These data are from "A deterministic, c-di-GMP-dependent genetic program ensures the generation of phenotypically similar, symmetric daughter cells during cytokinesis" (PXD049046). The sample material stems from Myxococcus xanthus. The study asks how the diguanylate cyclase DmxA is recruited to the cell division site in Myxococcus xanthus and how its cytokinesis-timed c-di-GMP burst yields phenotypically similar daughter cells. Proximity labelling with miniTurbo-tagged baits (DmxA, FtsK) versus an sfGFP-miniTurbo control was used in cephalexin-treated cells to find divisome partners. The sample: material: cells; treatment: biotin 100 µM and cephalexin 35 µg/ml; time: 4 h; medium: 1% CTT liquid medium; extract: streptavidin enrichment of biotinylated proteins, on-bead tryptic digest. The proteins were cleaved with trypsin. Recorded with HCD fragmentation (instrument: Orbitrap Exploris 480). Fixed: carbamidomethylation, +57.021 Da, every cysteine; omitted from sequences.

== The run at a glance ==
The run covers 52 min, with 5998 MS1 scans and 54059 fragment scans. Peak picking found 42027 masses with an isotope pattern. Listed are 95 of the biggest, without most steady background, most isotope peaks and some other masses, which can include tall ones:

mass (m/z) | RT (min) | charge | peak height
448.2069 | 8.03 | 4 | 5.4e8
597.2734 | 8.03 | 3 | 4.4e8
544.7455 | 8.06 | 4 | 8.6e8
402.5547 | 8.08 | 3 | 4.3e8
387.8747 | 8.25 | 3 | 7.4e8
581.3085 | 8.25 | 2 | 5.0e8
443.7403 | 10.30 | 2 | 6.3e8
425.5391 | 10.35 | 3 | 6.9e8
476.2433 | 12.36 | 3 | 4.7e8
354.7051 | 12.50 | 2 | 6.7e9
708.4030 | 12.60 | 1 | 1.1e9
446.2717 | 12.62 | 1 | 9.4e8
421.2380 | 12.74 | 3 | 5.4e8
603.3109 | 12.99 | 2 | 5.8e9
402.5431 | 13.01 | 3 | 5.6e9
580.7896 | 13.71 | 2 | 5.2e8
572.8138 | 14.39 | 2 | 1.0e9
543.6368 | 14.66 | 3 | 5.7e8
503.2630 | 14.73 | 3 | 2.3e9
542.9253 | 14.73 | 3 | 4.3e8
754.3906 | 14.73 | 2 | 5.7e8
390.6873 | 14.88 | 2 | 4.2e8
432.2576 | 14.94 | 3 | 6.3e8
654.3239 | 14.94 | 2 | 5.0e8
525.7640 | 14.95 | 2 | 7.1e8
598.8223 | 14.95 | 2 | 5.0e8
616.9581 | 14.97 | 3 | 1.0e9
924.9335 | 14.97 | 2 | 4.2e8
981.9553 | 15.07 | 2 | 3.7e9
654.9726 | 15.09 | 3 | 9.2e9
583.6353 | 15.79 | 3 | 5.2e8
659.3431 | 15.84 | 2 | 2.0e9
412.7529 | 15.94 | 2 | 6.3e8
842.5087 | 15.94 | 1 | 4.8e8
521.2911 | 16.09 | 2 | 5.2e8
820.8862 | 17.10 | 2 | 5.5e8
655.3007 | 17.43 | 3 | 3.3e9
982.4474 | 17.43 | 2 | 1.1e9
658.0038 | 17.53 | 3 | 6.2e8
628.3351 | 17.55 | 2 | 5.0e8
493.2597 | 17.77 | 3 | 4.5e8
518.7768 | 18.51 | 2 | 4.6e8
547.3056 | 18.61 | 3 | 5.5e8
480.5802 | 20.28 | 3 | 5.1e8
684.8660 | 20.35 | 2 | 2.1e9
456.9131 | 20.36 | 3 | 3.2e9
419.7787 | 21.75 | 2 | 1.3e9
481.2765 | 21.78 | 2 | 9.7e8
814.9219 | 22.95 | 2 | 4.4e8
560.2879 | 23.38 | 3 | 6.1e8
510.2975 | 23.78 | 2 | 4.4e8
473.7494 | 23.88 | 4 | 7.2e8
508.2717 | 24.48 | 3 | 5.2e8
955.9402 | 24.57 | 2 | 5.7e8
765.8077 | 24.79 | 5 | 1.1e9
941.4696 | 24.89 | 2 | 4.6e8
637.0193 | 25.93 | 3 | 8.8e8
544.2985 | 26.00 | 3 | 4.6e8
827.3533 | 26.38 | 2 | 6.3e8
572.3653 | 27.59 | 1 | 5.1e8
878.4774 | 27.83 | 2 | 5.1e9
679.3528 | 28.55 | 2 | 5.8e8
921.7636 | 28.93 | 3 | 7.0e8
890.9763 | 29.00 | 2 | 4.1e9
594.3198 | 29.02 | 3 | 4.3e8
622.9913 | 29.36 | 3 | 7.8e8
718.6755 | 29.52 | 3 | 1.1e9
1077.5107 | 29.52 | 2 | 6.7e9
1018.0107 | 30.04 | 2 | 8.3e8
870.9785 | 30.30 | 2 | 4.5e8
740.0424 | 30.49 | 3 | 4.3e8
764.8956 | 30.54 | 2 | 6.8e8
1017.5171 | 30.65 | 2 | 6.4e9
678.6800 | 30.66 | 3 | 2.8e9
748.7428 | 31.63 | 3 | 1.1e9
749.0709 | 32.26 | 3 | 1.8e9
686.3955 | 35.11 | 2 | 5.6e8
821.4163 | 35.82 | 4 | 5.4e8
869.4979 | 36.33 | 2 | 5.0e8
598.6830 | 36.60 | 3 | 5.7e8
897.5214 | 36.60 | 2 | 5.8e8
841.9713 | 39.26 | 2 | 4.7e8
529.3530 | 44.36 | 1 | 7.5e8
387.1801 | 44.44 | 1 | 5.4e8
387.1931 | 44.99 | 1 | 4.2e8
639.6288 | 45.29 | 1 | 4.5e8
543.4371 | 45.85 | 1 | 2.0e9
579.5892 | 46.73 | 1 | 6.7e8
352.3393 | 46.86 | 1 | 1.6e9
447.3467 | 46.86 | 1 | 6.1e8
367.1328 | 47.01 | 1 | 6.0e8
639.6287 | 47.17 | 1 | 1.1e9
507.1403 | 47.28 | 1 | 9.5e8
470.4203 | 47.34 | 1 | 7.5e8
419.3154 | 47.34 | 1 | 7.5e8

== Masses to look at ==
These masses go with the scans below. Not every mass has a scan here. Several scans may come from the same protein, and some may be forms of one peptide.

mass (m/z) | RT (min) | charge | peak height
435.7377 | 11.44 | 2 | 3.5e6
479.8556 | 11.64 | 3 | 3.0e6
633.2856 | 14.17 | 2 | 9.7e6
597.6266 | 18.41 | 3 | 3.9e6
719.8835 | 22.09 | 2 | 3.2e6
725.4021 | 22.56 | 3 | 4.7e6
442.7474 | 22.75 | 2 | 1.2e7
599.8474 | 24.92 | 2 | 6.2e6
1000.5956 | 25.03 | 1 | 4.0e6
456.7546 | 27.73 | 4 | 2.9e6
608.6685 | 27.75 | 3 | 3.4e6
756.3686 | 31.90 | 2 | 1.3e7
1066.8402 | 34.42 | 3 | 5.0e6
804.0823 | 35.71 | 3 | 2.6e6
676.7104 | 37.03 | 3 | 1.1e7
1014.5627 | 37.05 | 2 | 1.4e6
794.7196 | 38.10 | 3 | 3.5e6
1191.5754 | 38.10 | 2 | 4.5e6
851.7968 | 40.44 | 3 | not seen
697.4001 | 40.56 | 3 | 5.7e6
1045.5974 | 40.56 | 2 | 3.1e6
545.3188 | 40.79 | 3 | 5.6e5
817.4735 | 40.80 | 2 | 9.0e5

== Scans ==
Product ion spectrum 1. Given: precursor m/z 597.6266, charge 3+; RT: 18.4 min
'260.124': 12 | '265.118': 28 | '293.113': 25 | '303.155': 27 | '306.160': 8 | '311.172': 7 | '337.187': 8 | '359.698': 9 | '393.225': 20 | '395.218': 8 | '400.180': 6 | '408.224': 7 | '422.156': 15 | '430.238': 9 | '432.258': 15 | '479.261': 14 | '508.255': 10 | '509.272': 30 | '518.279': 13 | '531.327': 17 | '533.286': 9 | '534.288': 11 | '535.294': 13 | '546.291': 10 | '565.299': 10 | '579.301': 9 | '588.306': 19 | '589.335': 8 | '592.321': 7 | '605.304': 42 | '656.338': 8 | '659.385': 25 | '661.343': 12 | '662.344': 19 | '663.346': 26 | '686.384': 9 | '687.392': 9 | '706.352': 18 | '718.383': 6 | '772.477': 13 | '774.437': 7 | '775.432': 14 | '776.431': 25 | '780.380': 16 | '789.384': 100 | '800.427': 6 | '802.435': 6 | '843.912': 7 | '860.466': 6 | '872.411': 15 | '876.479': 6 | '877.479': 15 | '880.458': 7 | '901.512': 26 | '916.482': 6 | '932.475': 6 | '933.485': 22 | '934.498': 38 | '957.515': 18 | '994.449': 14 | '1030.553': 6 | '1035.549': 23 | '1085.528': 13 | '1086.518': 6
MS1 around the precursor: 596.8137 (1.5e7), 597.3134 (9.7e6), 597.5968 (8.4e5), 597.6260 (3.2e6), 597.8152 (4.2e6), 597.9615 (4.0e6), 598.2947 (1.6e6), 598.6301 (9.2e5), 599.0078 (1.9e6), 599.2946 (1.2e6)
What it could be:
* NVGVRVEDTDTPDAFR | 90%
Matched peaks: 393.23 is y3 +AFR, 508.26 is y4 +D, 605.30 is y5 +P, 303.16 is y5 2+, 706.35 is y6 +T, 789.38 is y14 2+, 1085.53 is b10, 780.38 is y14-H2O 2+

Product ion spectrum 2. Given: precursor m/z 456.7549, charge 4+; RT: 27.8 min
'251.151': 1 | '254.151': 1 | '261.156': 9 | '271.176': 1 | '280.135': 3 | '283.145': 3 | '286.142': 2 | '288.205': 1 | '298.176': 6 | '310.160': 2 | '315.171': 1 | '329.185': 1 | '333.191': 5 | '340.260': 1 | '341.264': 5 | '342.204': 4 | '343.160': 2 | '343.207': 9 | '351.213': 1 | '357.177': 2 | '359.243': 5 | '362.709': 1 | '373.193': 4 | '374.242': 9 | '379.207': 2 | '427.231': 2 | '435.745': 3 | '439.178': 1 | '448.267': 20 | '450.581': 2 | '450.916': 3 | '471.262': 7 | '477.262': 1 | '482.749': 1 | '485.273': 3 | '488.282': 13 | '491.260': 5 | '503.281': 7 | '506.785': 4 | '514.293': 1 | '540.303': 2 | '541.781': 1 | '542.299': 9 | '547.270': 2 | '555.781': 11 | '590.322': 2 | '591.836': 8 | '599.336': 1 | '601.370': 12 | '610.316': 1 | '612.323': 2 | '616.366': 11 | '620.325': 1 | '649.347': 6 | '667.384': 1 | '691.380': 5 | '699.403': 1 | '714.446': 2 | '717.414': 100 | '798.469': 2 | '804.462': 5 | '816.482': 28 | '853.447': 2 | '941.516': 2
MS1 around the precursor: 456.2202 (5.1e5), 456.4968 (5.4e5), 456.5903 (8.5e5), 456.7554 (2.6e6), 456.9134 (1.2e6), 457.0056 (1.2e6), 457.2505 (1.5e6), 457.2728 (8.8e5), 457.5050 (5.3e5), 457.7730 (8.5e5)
What it could be:
* RKPADVGEQELLEALR | 99%
Matched peaks: 288.21 is y2 +LR, 359.24 is y3 +A, 488.28 is y4 +E, 601.37 is y5 +L, 714.45 is y6 +L, 667.38 is b6, 362.71 is b7 2+ +G, 853.45 is b8 +E, 427.23 is b8 2+, 491.26 is b9 2+ +Q, 555.78 is b10 2+ +E, 612.32 is b11 2+ +L, 271.18 is y2-NH3, 471.26 is y4-NH3, 620.33 is y11-NH3 2+, 482.75 is b9-NH3 2+, 547.27 is b10-NH3 2+
Likely interfering peptide: ADVAAHITGTVWK/3 at m/z 456.91, with 286.14 is b3, 333.19 is y2, 357.18 is b4, 691.38 is y6, 804.46 is y7, 941.52 is y8

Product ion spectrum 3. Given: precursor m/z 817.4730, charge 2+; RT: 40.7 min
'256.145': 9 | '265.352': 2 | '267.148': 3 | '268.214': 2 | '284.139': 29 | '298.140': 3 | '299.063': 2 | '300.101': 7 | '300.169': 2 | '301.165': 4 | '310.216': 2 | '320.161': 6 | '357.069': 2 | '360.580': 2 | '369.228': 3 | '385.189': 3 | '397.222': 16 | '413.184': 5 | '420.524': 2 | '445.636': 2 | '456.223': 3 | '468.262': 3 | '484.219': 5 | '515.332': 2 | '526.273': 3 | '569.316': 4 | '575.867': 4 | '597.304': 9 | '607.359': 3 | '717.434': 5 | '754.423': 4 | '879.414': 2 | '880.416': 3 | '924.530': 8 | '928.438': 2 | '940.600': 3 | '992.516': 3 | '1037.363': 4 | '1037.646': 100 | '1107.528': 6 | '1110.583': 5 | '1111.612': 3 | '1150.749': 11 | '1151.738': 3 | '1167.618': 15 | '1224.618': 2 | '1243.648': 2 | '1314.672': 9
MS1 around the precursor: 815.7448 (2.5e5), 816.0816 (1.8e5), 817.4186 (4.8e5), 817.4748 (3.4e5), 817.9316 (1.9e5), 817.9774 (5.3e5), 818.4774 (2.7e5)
What it could be:
* AEPWLPAALAVQLVR | 90%
Matched peaks: 515.33 is y4, 940.60 is y9, 1037.65 is y10 +P, 575.87 is y11 2+ +L, 717.43 is y13 2+ +PW, 298.14 is b3 +AEP, 484.22 is b4 +W, 597.30 is b5 +L, 456.22 is a4, 256.15 is internal PW-CO, 284.14 is internal PW, 300.17 is internal WL, 397.22 is internal PWL, 413.18 is internal EPW, 468.26 is internal WLPA
Likely interfering peptide: TAFFGGEGLFFATLR/2 at m/z 817.42, with 320.16 is b3, 607.36 is y5, 754.42 is y6, 880.42 is b9, 924.53 is y8, 1167.62 is y11

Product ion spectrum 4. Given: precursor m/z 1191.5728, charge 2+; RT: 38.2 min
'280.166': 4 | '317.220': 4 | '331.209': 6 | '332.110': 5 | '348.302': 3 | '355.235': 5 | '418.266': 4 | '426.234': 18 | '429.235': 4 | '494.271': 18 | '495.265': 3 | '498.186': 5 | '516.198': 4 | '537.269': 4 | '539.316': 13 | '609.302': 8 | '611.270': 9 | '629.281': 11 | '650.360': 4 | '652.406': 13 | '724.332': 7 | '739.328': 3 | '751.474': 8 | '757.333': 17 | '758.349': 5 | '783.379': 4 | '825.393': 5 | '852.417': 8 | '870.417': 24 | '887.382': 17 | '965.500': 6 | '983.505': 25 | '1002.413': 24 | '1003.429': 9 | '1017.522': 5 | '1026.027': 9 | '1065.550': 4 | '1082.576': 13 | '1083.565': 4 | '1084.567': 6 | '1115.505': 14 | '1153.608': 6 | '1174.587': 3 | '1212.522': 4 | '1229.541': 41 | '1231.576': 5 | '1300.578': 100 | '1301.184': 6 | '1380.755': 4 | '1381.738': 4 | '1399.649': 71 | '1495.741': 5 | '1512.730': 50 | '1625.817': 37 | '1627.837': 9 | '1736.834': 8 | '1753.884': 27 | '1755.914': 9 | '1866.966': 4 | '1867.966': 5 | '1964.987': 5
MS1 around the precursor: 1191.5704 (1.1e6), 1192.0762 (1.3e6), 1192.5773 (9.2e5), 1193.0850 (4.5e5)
What it could be:
* SDEPSLQLLVANLDYDDYVGR | 99%
Matched peaks: 331.21 is y3 +VGR, 494.27 is y4 +Y, 609.30 is y5 +D, 724.33 is y6 +D, 887.38 is y7 +Y, 1002.41 is y8 +D, 1115.51 is y9 +L, 1229.54 is y10 +N, 1300.58 is y11 +A, 1399.65 is y12 +V, 1512.73 is y13 +L, 1625.82 is y14 +L, 1753.88 is y15 +Q, 1866.97 is y16 +L, 1026.03 is y18 2+ +PS, 332.11 is b3 +SDE, 516.20 is b5 +PS, 629.28 is b6 +L, 757.33 is b7 +Q, 870.42 is b8 +L, 983.51 is b9 +L, 1082.58 is b10 +V, 1153.61 is b11 +A, 1380.76 is b13 +NL, 1495.74 is b14 +D, 1212.52 is y10-NH3, 1736.83 is y15-NH3, 1017.52 is y18-NH3 2+, 498.19 is b5-H2O, 611.27 is b6-H2O, 739.33 is b7-H2O, 852.42 is b8-H2O, 965.50 is b9-H2O, 1065.55 is b10-NH3, 355.24 is internal LQL, 426.23 is internal PSLQ, 539.32 is internal PSLQL, 652.41 is internal PSLQLL, 1867.97 is y16 isotope

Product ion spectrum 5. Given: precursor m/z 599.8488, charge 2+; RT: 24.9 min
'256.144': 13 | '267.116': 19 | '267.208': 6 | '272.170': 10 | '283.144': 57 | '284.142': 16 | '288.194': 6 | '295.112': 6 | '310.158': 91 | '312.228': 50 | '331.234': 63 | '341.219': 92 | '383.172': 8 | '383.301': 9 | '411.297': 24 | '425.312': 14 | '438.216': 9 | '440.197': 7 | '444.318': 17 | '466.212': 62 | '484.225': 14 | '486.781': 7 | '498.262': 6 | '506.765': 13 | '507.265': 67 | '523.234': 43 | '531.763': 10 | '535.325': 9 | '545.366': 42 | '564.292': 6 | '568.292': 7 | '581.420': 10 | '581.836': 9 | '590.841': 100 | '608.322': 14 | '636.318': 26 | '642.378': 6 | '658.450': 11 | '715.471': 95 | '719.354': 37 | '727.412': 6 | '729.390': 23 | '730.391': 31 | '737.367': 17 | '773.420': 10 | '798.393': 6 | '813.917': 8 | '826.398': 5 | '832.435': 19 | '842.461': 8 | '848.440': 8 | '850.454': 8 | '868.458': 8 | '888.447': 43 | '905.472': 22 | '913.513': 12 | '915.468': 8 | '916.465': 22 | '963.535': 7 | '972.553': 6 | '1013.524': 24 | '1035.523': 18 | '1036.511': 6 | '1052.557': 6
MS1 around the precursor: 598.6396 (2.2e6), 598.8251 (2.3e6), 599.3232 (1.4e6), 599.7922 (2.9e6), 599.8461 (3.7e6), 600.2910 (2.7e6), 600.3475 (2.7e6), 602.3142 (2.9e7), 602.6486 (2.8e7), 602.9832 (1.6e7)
What it could be:
* EK(+226.08)GITILAK | 90%
Matched peaks: 331.23 is y3 +LAK, 444.32 is y4 +I, 545.37 is y5 +T, 658.45 is y6 +I, 715.47 is y7 +G, 535.33 is y8 2+ +K(+226.08), 484.23 is b2 +EK(+226.08), 868.46 is b6, 466.21 is b2-H2O, 523.23 is b3-H2O, 636.32 is b4-H2O, 737.37 is b5-H2O, 850.45 is b6-H2O, 963.54 is b7-H2O, 590.84 is precursor-H2O 2+

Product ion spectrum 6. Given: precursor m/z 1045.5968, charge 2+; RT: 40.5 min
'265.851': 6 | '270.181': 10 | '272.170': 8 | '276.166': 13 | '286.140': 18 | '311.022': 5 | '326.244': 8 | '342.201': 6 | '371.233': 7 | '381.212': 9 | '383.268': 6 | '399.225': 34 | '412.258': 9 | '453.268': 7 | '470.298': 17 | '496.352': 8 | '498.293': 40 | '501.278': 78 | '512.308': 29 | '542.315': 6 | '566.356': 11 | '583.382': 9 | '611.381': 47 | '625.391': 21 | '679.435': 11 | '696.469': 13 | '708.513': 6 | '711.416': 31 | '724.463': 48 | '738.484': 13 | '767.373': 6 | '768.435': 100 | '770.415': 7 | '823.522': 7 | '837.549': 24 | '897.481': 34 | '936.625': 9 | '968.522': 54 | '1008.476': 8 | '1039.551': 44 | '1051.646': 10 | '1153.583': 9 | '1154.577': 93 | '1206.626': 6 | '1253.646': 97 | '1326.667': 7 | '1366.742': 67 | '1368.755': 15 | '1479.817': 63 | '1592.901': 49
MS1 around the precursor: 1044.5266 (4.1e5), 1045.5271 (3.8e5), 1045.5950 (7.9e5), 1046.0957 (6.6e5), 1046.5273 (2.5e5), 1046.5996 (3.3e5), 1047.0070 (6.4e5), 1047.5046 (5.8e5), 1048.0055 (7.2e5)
What it could be:
* LVEGVILLVDAAEGPLPQTR | 99%
Matched peaks: 276.17 is y2 +TR, 501.28 is y4 +PQ, 711.42 is y6 +PL, 768.44 is y7 +G, 897.48 is y8 +E, 968.52 is y9 +A, 1039.55 is y10 +A, 1154.58 is y11 +D, 1253.65 is y12 +V, 1366.74 is y13 +L, 1479.82 is y14 +L, 1592.90 is y15 +I, 342.20 is b3 +LVE, 399.23 is b4 +G, 498.29 is b5 +V, 611.38 is b6 +I, 724.46 is b7 +L, 837.55 is b8 +L, 936.63 is b9 +V, 1051.65 is b10 +D, 381.21 is b4-H2O, 470.30 is a5, 583.38 is a6, 696.47 is a7, 270.18 is internal GVI, 286.14 is internal VEG, 326.24 is internal VIL, 383.27 is internal GVIL

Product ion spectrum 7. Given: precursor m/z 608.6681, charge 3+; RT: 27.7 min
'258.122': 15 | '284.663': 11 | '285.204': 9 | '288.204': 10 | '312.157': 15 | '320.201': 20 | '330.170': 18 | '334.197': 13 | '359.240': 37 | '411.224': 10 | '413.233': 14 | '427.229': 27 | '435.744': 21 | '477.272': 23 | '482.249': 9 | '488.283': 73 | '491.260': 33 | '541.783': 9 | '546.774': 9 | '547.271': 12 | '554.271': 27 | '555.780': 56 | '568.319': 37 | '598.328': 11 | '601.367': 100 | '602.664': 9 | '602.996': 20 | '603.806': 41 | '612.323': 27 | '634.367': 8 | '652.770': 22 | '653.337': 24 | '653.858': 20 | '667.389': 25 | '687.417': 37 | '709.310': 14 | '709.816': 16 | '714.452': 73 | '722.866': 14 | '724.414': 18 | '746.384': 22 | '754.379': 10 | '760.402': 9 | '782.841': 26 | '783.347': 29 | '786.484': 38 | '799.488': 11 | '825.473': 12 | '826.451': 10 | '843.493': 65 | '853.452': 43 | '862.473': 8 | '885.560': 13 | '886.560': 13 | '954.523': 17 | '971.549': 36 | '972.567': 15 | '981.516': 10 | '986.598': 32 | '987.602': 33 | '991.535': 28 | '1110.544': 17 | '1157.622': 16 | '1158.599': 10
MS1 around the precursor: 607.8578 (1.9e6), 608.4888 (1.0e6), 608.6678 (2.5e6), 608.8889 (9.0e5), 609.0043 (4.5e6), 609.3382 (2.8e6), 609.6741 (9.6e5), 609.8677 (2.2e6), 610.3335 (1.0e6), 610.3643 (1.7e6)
Same neutral mass as scan 2, in a different charge state and at about the same time. Recurring here: that scan's b9 2+, b10 2+, b11 2+, y2, y3, y4, y5 and y6.
What it could be:
* RKPADVGEQELLEALR | 99%
Matched peaks: 288.20 is y2 +LR, 359.24 is y3 +A, 488.28 is y4 +E, 601.37 is y5 +L, 714.45 is y6 +L, 843.49 is y7 +E, 971.55 is y8 +Q, 1157.62 is y10 +GE, 285.20 is b2 +RK, 568.32 is b5 +PAD, 284.66 is b5 2+, 667.39 is b6 +V, 334.20 is b6 2+, 724.41 is b7 +G, 853.45 is b8 +E, 427.23 is b8 2+, 981.52 is b9 +Q, 491.26 is b9 2+, 1110.54 is b10 +E, 555.78 is b10 2+, 612.32 is b11 2+ +L, 954.52 is y8-NH3, 477.27 is y8-H2O 2+, 482.25 is b9-H2O 2+, 546.77 is b10-H2O 2+, 547.27 is b10-NH3 2+, 603.81 is b11-NH3 2+, 602.66 is precursor-H2O 3+, 603.00 is precursor-NH3 3+

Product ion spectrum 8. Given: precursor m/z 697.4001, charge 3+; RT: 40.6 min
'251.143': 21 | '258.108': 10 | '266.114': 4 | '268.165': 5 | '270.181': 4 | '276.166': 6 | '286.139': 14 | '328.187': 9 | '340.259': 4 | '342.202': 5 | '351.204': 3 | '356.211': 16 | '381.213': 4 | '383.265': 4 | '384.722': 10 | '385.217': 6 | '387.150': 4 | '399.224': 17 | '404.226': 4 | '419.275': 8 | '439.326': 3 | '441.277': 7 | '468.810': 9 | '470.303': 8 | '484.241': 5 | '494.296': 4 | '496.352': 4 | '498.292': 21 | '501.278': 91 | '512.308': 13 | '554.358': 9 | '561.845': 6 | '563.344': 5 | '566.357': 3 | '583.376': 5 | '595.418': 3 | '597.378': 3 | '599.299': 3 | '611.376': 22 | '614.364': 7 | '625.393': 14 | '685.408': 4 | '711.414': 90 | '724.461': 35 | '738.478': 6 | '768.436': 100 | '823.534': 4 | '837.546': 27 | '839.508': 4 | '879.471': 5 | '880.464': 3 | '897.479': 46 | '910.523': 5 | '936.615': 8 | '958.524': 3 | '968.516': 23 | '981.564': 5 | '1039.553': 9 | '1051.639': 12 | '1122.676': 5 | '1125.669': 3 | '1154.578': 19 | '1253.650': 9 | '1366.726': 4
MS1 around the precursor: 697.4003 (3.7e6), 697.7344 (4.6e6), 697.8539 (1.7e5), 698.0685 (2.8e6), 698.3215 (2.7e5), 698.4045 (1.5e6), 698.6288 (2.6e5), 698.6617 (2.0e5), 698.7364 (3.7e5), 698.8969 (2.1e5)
The same neutral mass as scan 6, at another charge and at about the same time. Shared peaks include that scan's y6, y7, y8, y9, y10, y11, y12 and y13.
What it could be:
* LVEGVILLVDAAEGPLPQTR | 99%
Matched peaks: 276.17 is y2 +TR, 404.23 is y3 +Q, 501.28 is y4 +P, 251.14 is y4 2+, 614.36 is y5 +L, 711.41 is y6 +P, 356.21 is y6 2+, 768.44 is y7 +G, 384.72 is y7 2+, 897.48 is y8 +E, 968.52 is y9 +A, 1039.55 is y10 +A, 1154.58 is y11 +D, 1253.65 is y12 +V, 1366.73 is y13 +L, 342.20 is b3 +LVE, 399.22 is b4 +G, 498.29 is b5 +V, 611.38 is b6 +I, 724.46 is b7 +L, 837.55 is b8 +L, 936.62 is b9 +V, 1051.64 is b10 +D, 1122.68 is b11 +A, 879.47 is y8-H2O, 381.21 is b4-H2O, 258.11 is internal DAA, 268.17 is internal GPL, 270.18 is internal GVI, 286.14 is internal VEG, 328.19 is internal LVD, 340.26 is internal ILL, 383.27 is internal GVIL, 387.15 is internal DAAE, 439.33 is internal VILL

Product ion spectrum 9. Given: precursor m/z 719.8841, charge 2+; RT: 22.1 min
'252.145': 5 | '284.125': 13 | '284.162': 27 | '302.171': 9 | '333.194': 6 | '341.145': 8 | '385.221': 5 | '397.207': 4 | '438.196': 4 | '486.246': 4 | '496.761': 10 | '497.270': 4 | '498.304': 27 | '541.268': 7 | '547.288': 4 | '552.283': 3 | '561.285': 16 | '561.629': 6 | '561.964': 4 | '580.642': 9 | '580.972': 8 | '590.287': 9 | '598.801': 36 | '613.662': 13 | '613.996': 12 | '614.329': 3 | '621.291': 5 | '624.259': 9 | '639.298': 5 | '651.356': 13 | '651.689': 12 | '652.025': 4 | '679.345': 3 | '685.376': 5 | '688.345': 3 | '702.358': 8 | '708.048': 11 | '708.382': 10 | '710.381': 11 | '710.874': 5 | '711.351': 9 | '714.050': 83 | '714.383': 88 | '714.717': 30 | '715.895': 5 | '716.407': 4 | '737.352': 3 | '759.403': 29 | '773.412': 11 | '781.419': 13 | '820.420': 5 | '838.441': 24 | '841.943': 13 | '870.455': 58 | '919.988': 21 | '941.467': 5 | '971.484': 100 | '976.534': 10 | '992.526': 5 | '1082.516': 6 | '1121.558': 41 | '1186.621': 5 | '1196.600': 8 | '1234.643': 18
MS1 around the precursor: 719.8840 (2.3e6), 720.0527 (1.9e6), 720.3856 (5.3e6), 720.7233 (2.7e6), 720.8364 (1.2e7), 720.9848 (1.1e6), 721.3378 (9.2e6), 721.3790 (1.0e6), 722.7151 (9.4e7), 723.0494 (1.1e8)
What it could be:
* RVEIPDAGPGEIVS | 99%
Matched peaks: 941.47 is y10, 385.22 is b3 +RVE, 498.30 is b4 +I, 710.38 is b6 +PD, 781.42 is b7 +A, 838.44 is b8 +G, 992.53 is b10 +PG, 496.76 is b10 2+, 1121.56 is b11 +E, 561.29 is b11 2+, 1234.64 is b12 +I, 820.42 is b8-H2O, 552.28 is b11-H2O 2+, 710.87 is precursor-H2O 2+, 284.13 is internal PDA, 341.15 is internal PDAG, 397.21 is internal IPDA, 438.20 is internal PDAGP

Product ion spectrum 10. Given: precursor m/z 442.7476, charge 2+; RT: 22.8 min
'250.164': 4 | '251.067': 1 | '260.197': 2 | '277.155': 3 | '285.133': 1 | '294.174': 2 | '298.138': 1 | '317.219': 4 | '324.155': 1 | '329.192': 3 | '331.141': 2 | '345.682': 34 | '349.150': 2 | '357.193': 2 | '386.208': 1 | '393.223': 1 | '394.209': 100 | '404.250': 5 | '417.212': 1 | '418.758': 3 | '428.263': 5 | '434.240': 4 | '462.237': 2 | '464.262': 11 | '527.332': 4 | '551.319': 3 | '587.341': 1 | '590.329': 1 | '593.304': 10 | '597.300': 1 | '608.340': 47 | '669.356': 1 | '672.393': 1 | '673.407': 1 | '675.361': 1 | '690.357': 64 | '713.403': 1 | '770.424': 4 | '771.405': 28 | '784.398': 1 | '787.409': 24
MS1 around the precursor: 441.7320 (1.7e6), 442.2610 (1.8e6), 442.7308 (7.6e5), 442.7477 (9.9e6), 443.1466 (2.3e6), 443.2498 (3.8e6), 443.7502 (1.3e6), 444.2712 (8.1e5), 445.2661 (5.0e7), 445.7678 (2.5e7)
What it could be:
* LYGFSGLK | 99%
Matched peaks: 260.20 is y2 +LK, 317.22 is y3 +G, 404.25 is y4 +S, 551.32 is y5 +F, 608.34 is y6 +G, 771.41 is y7 +Y, 386.21 is y7 2+, 277.16 is b2 +LY, 590.33 is y6-H2O, 349.15 is internal GFSG
Likely interfering peptide: LGWVVGPR/2 at m/z 442.26, with 329.19 is y3, 357.19 is b3, 428.26 is y4, 527.33 is y5

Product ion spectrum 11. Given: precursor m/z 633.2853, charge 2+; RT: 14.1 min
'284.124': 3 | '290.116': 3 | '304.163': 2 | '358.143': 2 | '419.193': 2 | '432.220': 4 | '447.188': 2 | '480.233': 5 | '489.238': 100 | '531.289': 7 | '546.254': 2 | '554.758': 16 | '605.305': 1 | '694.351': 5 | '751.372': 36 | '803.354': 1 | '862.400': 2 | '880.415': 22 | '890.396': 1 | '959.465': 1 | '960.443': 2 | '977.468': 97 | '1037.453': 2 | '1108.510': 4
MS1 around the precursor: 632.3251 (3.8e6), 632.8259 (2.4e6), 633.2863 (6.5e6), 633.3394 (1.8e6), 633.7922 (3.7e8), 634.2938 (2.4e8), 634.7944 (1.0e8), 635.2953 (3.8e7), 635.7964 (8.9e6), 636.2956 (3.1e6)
What it could be:
* VEDTDTPDAFR | 60%
Matched peaks: 605.31 is y5, 1037.45 is y9, 803.35 is y7-H2O
Likely interfering peptide: SAMPEGYVQER/2 at m/z 633.79, with 290.12 is b3, 304.16 is y2, 432.22 is y3, 531.29 is y4, 694.35 is y5, 751.37 is y6, 880.42 is y7, 977.47 is y8, 1108.51 is y9

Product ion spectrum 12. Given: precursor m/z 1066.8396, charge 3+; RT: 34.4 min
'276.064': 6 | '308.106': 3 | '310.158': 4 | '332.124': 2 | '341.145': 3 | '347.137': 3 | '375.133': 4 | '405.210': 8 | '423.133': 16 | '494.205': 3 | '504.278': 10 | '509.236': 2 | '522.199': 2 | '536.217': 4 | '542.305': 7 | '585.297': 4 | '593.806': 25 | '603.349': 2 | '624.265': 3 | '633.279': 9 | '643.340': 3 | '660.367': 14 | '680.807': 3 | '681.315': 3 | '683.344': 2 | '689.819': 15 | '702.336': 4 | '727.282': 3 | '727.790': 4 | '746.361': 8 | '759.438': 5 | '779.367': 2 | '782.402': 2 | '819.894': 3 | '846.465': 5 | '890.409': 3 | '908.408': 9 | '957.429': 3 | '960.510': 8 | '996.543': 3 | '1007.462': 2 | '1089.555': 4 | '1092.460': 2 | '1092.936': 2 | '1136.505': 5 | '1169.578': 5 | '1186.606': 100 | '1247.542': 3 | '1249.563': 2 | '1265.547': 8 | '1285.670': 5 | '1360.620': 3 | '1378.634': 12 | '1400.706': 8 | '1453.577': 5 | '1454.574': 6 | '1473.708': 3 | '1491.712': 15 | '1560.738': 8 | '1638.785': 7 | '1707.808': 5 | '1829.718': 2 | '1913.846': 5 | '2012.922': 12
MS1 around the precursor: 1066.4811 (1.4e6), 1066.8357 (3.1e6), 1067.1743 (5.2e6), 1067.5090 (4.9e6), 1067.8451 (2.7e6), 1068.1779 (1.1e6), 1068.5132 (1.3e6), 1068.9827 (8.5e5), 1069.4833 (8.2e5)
What it could be:
* EIDGQVHEPMELLFCDVPENSVGVVTER | 99%
Matched peaks: 405.21 is y3 +TER, 504.28 is y4 +V, 603.35 is y5 +V, 660.37 is y6 +G, 759.44 is y7 +V, 846.47 is y8 +S, 960.51 is y9 +N, 1089.56 is y10 +E, 1186.61 is y11 +P, 593.81 is y11 2+, 1285.67 is y12 +V, 643.34 is y12 2+, 1400.71 is y13 +D, 1560.74 is y14 +C, 1707.81 is y15 +F, 779.37 is b7, 908.41 is b8 +E, 1136.51 is b10 +PM, 1265.55 is b11 +E, 633.28 is b11 2+, 1378.63 is b12 +L, 689.82 is b12 2+, 1491.71 is b13 +L, 746.36 is b13 2+, 1638.79 is b14 +F, 819.89 is b14 2+, 1913.85 is b16 +CD, 957.43 is b16 2+, 2012.92 is b17 +V, 1169.58 is y11-NH3, 585.30 is y11-NH3 2+, 890.41 is b8-H2O, 1247.54 is b11-H2O, 624.27 is b11-H2O 2+, 1360.62 is b12-H2O, 680.81 is b12-H2O 2+, 681.32 is b12-NH3 2+, 1473.71 is b13-H2O, 276.06 is internal CD, 308.11 is internal FC, 341.15 is internal PEN, 375.13 is internal CDV, 423.13 is internal FCD, 522.20 is internal FCDV, 536.22 is internal LFCD

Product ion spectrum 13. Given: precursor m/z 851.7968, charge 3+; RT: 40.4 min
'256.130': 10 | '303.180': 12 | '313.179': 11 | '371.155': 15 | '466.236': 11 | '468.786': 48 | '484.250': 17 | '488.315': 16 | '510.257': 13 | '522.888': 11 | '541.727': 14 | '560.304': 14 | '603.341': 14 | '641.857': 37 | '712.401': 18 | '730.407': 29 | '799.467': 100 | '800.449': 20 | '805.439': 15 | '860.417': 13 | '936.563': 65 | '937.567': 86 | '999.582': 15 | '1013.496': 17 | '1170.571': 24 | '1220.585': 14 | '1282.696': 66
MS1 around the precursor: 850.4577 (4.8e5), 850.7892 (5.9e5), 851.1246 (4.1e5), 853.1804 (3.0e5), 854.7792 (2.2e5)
What it could be:
* IAFDLPDTLTAIPGESLPVDITVR | 90%
Matched peaks: 488.32 is y4, 603.34 is y5 +D, 799.47 is y7 +PV, 999.58 is y9 +SL, 1282.70 is y12 +PGE, 641.86 is y12 2+, 560.30 is b5, 371.16 is internal PGES

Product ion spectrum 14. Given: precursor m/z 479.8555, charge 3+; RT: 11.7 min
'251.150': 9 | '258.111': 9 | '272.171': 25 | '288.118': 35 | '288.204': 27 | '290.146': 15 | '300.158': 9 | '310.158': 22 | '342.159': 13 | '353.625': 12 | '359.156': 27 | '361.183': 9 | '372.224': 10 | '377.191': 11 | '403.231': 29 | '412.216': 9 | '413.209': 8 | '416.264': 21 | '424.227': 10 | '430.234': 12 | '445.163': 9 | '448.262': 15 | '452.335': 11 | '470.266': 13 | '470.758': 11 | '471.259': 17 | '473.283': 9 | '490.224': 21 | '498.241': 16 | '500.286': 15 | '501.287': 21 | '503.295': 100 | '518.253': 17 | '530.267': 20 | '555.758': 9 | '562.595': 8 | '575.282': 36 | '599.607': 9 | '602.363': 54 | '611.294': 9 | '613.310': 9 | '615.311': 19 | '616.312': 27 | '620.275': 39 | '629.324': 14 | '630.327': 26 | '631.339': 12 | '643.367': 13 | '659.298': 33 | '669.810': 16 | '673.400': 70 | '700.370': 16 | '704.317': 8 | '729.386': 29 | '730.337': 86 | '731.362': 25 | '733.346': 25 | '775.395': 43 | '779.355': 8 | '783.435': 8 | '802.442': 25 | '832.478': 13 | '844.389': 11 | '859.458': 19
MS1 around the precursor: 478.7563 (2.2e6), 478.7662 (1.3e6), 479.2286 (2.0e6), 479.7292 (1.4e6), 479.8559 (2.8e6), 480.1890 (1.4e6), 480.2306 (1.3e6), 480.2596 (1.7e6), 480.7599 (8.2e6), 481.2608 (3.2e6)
What it could be:
* CFHECEGDLDR | 90%
Matched peaks: 290.15 is y2 +DR, 403.23 is y3 +L, 518.25 is y4 +D, 575.28 is y5 +G, 704.32 is y6 +E, 445.16 is b3 +CFH
Likely interfering peptide: TGEAVSGALR/2 at m/z 480.76, with 288.12 is b3, 288.20 is y2, 359.16 is b4, 416.26 is y4, 503.30 is y5, 602.36 is y6, 673.40 is y7, 802.44 is y8, 859.46 is y9

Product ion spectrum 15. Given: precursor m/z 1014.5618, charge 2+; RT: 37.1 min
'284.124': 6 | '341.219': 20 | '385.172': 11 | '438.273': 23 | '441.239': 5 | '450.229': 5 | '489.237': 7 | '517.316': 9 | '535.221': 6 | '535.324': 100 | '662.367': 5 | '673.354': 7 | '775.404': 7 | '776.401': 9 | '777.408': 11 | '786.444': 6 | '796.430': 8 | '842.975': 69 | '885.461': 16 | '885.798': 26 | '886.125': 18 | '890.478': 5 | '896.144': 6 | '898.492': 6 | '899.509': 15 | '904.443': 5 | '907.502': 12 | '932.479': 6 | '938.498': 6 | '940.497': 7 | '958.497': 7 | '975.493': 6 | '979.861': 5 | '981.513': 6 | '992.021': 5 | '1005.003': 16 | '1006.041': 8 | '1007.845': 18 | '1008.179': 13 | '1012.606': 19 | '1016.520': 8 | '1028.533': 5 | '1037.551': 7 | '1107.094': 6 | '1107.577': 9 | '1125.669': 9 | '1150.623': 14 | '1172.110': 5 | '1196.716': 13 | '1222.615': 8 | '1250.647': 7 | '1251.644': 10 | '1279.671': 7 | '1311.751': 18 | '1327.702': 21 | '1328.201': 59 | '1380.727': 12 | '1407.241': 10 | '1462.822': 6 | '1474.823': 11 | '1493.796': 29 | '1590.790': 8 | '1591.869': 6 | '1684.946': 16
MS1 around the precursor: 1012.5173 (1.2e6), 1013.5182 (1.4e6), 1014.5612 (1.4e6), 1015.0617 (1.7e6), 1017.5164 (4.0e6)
What it could be:
* TLEPLYDAIINHIPPPPK | 99%
Matched peaks: 341.22 is y3 +PPK, 438.27 is y4 +P, 535.32 is y5 +P, 899.51 is y8 +NHI, 1012.61 is y9 +I, 1125.67 is y10 +I, 1196.72 is y11 +A, 1311.75 is y12 +D, 1474.82 is y13 +Y, 1684.95 is y15 +PL, 842.98 is y15 2+, 907.50 is y16 2+ +E, 441.24 is b4, 1016.52 is b9, 1380.73 is b12 +INH, 1493.80 is b13 +I, 898.49 is y16-H2O 2+, 1006.04 is precursor-NH3 2+, 489.24 is internal PLYD, 673.35 is internal PLYDAI

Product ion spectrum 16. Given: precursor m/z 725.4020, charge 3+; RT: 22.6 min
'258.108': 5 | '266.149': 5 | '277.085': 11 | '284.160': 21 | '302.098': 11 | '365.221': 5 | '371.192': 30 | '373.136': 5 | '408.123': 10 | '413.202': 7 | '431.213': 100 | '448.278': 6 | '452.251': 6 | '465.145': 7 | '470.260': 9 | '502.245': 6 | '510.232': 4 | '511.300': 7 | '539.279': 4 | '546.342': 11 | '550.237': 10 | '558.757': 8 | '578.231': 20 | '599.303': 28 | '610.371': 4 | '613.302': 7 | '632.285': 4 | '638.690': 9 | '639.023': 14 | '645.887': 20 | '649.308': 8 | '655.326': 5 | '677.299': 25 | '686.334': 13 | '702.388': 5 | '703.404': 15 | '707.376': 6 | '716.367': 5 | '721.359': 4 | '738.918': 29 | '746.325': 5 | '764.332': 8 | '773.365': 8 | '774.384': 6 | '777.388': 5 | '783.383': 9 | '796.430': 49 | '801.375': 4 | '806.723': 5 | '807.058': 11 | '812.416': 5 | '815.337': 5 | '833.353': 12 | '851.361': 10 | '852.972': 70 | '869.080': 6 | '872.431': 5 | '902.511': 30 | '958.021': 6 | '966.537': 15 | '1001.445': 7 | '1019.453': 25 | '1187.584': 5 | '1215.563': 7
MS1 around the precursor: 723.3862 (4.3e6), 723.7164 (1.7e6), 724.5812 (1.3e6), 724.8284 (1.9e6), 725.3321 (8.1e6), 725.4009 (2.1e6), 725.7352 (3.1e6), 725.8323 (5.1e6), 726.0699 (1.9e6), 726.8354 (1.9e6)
What it could be:
* LEQVLDADAQPVPGRPLTVR | 99%
Matched peaks: 448.28 is y8 2+, 546.34 is y10 2+ +PV, 610.37 is y11 2+ +Q, 645.89 is y12 2+ +A, 703.40 is y13 2+ +D, 738.92 is y14 2+ +A, 796.43 is y15 2+ +D, 852.97 is y16 2+ +L, 902.51 is y17 2+ +V, 966.54 is y18 2+ +Q, 371.19 is b3 +LEQ, 470.26 is b4 +V, 958.02 is y18-NH3 2+, 452.25 is b4-H2O, 258.11 is internal ADA, 302.10 is internal DAD, 373.14 is internal DADA

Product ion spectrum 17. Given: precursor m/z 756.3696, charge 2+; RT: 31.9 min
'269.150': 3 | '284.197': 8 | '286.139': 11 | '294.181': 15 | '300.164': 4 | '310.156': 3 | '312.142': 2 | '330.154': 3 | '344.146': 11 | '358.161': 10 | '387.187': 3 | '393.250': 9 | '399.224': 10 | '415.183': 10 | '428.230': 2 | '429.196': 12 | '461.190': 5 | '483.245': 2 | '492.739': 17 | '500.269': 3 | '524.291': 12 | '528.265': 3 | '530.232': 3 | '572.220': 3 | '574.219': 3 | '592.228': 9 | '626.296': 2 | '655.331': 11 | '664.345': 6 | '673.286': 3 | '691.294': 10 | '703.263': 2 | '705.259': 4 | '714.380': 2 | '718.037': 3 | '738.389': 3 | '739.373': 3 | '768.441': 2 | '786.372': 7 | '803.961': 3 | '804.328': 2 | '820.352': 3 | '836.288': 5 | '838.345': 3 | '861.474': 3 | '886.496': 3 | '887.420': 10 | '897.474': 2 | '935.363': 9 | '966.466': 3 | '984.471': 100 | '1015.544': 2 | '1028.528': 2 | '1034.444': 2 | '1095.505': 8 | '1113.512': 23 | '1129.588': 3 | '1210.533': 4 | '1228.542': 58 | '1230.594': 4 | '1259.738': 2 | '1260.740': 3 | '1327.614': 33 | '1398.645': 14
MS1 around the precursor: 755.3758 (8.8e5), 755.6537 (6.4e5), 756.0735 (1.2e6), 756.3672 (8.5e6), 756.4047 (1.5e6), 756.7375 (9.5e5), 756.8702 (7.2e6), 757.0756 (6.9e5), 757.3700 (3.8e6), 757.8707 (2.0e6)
What it could be:
* IAVDEPTMMMVFK | 99%
Matched peaks: 294.18 is y2 +FK, 393.25 is y3 +V, 524.29 is y4 +M, 655.33 is y5 +M, 786.37 is y6 +M, 887.42 is y7 +T, 984.47 is y8 +P, 492.74 is y8 2+, 1113.51 is y9 +E, 1228.54 is y10 +D, 1327.61 is y11 +V, 1398.65 is y12 +A, 284.20 is b3 +IAV, 399.22 is b4 +D, 528.27 is b5 +E, 966.47 is y8-H2O, 1095.51 is y9-H2O, 1210.53 is y10-H2O, 500.27 is a5, 286.14 is internal AVD, 344.15 is internal VDE, 415.18 is internal AVDE, 461.19 is internal PTMM, 592.23 is internal PTMMM, 691.29 is internal PTMMMV

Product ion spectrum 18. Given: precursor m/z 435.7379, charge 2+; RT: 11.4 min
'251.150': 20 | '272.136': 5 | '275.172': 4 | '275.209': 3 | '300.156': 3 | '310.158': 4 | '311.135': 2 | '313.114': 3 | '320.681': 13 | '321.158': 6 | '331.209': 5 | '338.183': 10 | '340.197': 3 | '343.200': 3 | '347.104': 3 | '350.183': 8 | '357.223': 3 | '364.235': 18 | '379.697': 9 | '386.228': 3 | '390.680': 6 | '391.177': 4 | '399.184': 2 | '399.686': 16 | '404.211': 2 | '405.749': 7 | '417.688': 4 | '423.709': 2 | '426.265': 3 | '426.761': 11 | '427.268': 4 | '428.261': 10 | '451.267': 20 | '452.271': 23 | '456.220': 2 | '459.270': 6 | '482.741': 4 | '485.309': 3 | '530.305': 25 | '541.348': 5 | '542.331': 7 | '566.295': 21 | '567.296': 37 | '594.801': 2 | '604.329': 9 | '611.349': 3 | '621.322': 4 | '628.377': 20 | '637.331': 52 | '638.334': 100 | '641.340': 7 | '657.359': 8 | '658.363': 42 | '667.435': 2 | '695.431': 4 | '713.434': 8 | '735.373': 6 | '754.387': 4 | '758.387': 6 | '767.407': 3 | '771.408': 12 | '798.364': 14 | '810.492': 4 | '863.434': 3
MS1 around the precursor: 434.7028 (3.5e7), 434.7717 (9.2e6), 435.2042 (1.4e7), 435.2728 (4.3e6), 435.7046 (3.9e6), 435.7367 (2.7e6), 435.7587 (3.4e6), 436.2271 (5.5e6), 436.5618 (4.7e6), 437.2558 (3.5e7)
What it could be:
* VNDGPLAGK | 90%
Matched peaks: 275.17 is y3 +AGK, 485.31 is y5 +PL, 542.33 is y6 +G, 657.36 is y7 +D, 771.41 is y8 +N, 311.14 is b3-H2O
Likely interfering peptide: TQITQMAEEKK/3 at m/z 436.23, with 275.21 is y2, 343.20 is b3, 604.33 is y5, 735.37 is y6, 863.43 is y7

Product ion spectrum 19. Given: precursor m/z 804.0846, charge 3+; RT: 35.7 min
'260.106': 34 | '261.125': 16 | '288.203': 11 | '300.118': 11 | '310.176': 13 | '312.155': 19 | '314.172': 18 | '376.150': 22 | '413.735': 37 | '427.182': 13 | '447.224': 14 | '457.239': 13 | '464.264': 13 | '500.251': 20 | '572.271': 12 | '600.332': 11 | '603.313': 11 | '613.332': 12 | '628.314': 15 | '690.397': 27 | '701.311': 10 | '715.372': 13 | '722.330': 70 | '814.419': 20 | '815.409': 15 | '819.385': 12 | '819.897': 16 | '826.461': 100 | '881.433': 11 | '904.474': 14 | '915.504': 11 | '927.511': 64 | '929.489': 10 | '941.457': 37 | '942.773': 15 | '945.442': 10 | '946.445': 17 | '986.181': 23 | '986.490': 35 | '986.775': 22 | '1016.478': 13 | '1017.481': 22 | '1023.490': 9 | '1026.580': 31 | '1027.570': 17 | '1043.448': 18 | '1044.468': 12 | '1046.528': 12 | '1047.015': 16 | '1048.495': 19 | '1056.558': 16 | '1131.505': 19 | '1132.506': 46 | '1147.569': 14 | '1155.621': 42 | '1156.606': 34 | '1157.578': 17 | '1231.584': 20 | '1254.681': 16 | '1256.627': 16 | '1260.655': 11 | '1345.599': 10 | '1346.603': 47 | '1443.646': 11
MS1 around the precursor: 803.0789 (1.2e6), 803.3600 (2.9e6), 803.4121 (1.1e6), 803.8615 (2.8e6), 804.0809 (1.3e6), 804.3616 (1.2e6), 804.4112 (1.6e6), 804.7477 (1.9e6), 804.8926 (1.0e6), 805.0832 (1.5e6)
What it could be:
* ALEWIADDELVEVTPK(+226.08)SIR | 90%
Matched peaks: 288.20 is y2 +IR, 826.46 is y5 +PK(+226.08)S, 413.74 is y5 2+, 927.51 is y6 +T, 464.26 is y6 2+, 1026.58 is y7 +V, 1155.62 is y8 +E, 1254.68 is y9 +V, 314.17 is b3 +ALE, 500.25 is b4 +W, 613.33 is b5 +I

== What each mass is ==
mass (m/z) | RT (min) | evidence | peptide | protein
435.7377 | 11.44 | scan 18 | VNDGPLAGK | typA
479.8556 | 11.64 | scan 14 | CFHECEGDLDR | Mutant NtrC-like activator (Q6VMS9)
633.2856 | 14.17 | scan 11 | VEDTDTPDAFR (uncertain) | typA, if the peptide is right
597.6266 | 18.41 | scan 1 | NVGVRVEDTDTPDAFR | typA
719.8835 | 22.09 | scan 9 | RVEIPDAGPGEIVS | typA
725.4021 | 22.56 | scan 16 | LEQVLDADAQPVPGRPLTVR | Mutant NtrC-like activator (Q6VMS9)
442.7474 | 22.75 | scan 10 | LYGFSGLK | typA
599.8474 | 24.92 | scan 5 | EK(+226.08)GITILAK | typA
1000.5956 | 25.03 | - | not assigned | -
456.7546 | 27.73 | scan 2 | RKPADVGEQELLEALR | Mutant NtrC-like activator (Q6VMS9)
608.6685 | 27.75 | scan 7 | RKPADVGEQELLEALR | Mutant NtrC-like activator (Q6VMS9)
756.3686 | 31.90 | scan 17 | IAVDEPTMMMVFK | typA
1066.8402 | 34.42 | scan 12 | EIDGQVHEPMELLFCDVPENSVGVVTER | typA
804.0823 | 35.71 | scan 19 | ALEWIADDELVEVTPK(+226.08)SIR | typA
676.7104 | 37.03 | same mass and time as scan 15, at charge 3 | TLEPLYDAIINHIPPPPK | typA
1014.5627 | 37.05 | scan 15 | TLEPLYDAIINHIPPPPK | typA
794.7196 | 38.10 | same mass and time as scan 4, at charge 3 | SDEPSLQLLVANLDYDDYVGR | typA
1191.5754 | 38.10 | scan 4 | SDEPSLQLLVANLDYDDYVGR | typA
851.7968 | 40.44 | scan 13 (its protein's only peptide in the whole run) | IAFDLPDTLTAIPGESLPVDITVR | Uncharacterized protein (A0AAE6FXD6) (rests on one peptide)
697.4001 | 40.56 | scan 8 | LVEGVILLVDAAEGPLPQTR | typA
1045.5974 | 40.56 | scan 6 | LVEGVILLVDAAEGPLPQTR | typA
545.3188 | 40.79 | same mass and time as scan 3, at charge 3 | AEPWLPAALAVQLVR | Mutant NtrC-like activator (Q6VMS9)
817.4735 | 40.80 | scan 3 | AEPWLPAALAVQLVR | Mutant NtrC-like activator (Q6VMS9)

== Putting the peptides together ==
- Scans 1, 4, 5, 6, 8, 9, 10, 12, 15, 17, 18 and 19: 11 peptides of Large ribosomal subunit assembly factor BipA (typA, Q1D6Z7). These scans cover residues 53-61, 93-112, 184-222, 256-277, 302-323, 344-359, 393-420 and 569-587 of its 615 residues. Scan 11 may belong here too.
- Scans 2, 3, 7, 14 and 16: 4 peptides of Mutant NtrC-like activator (Q6VMS9). These scans cover residues 388-402, 435-454, 468-483 and 527-537 of its 561 residues.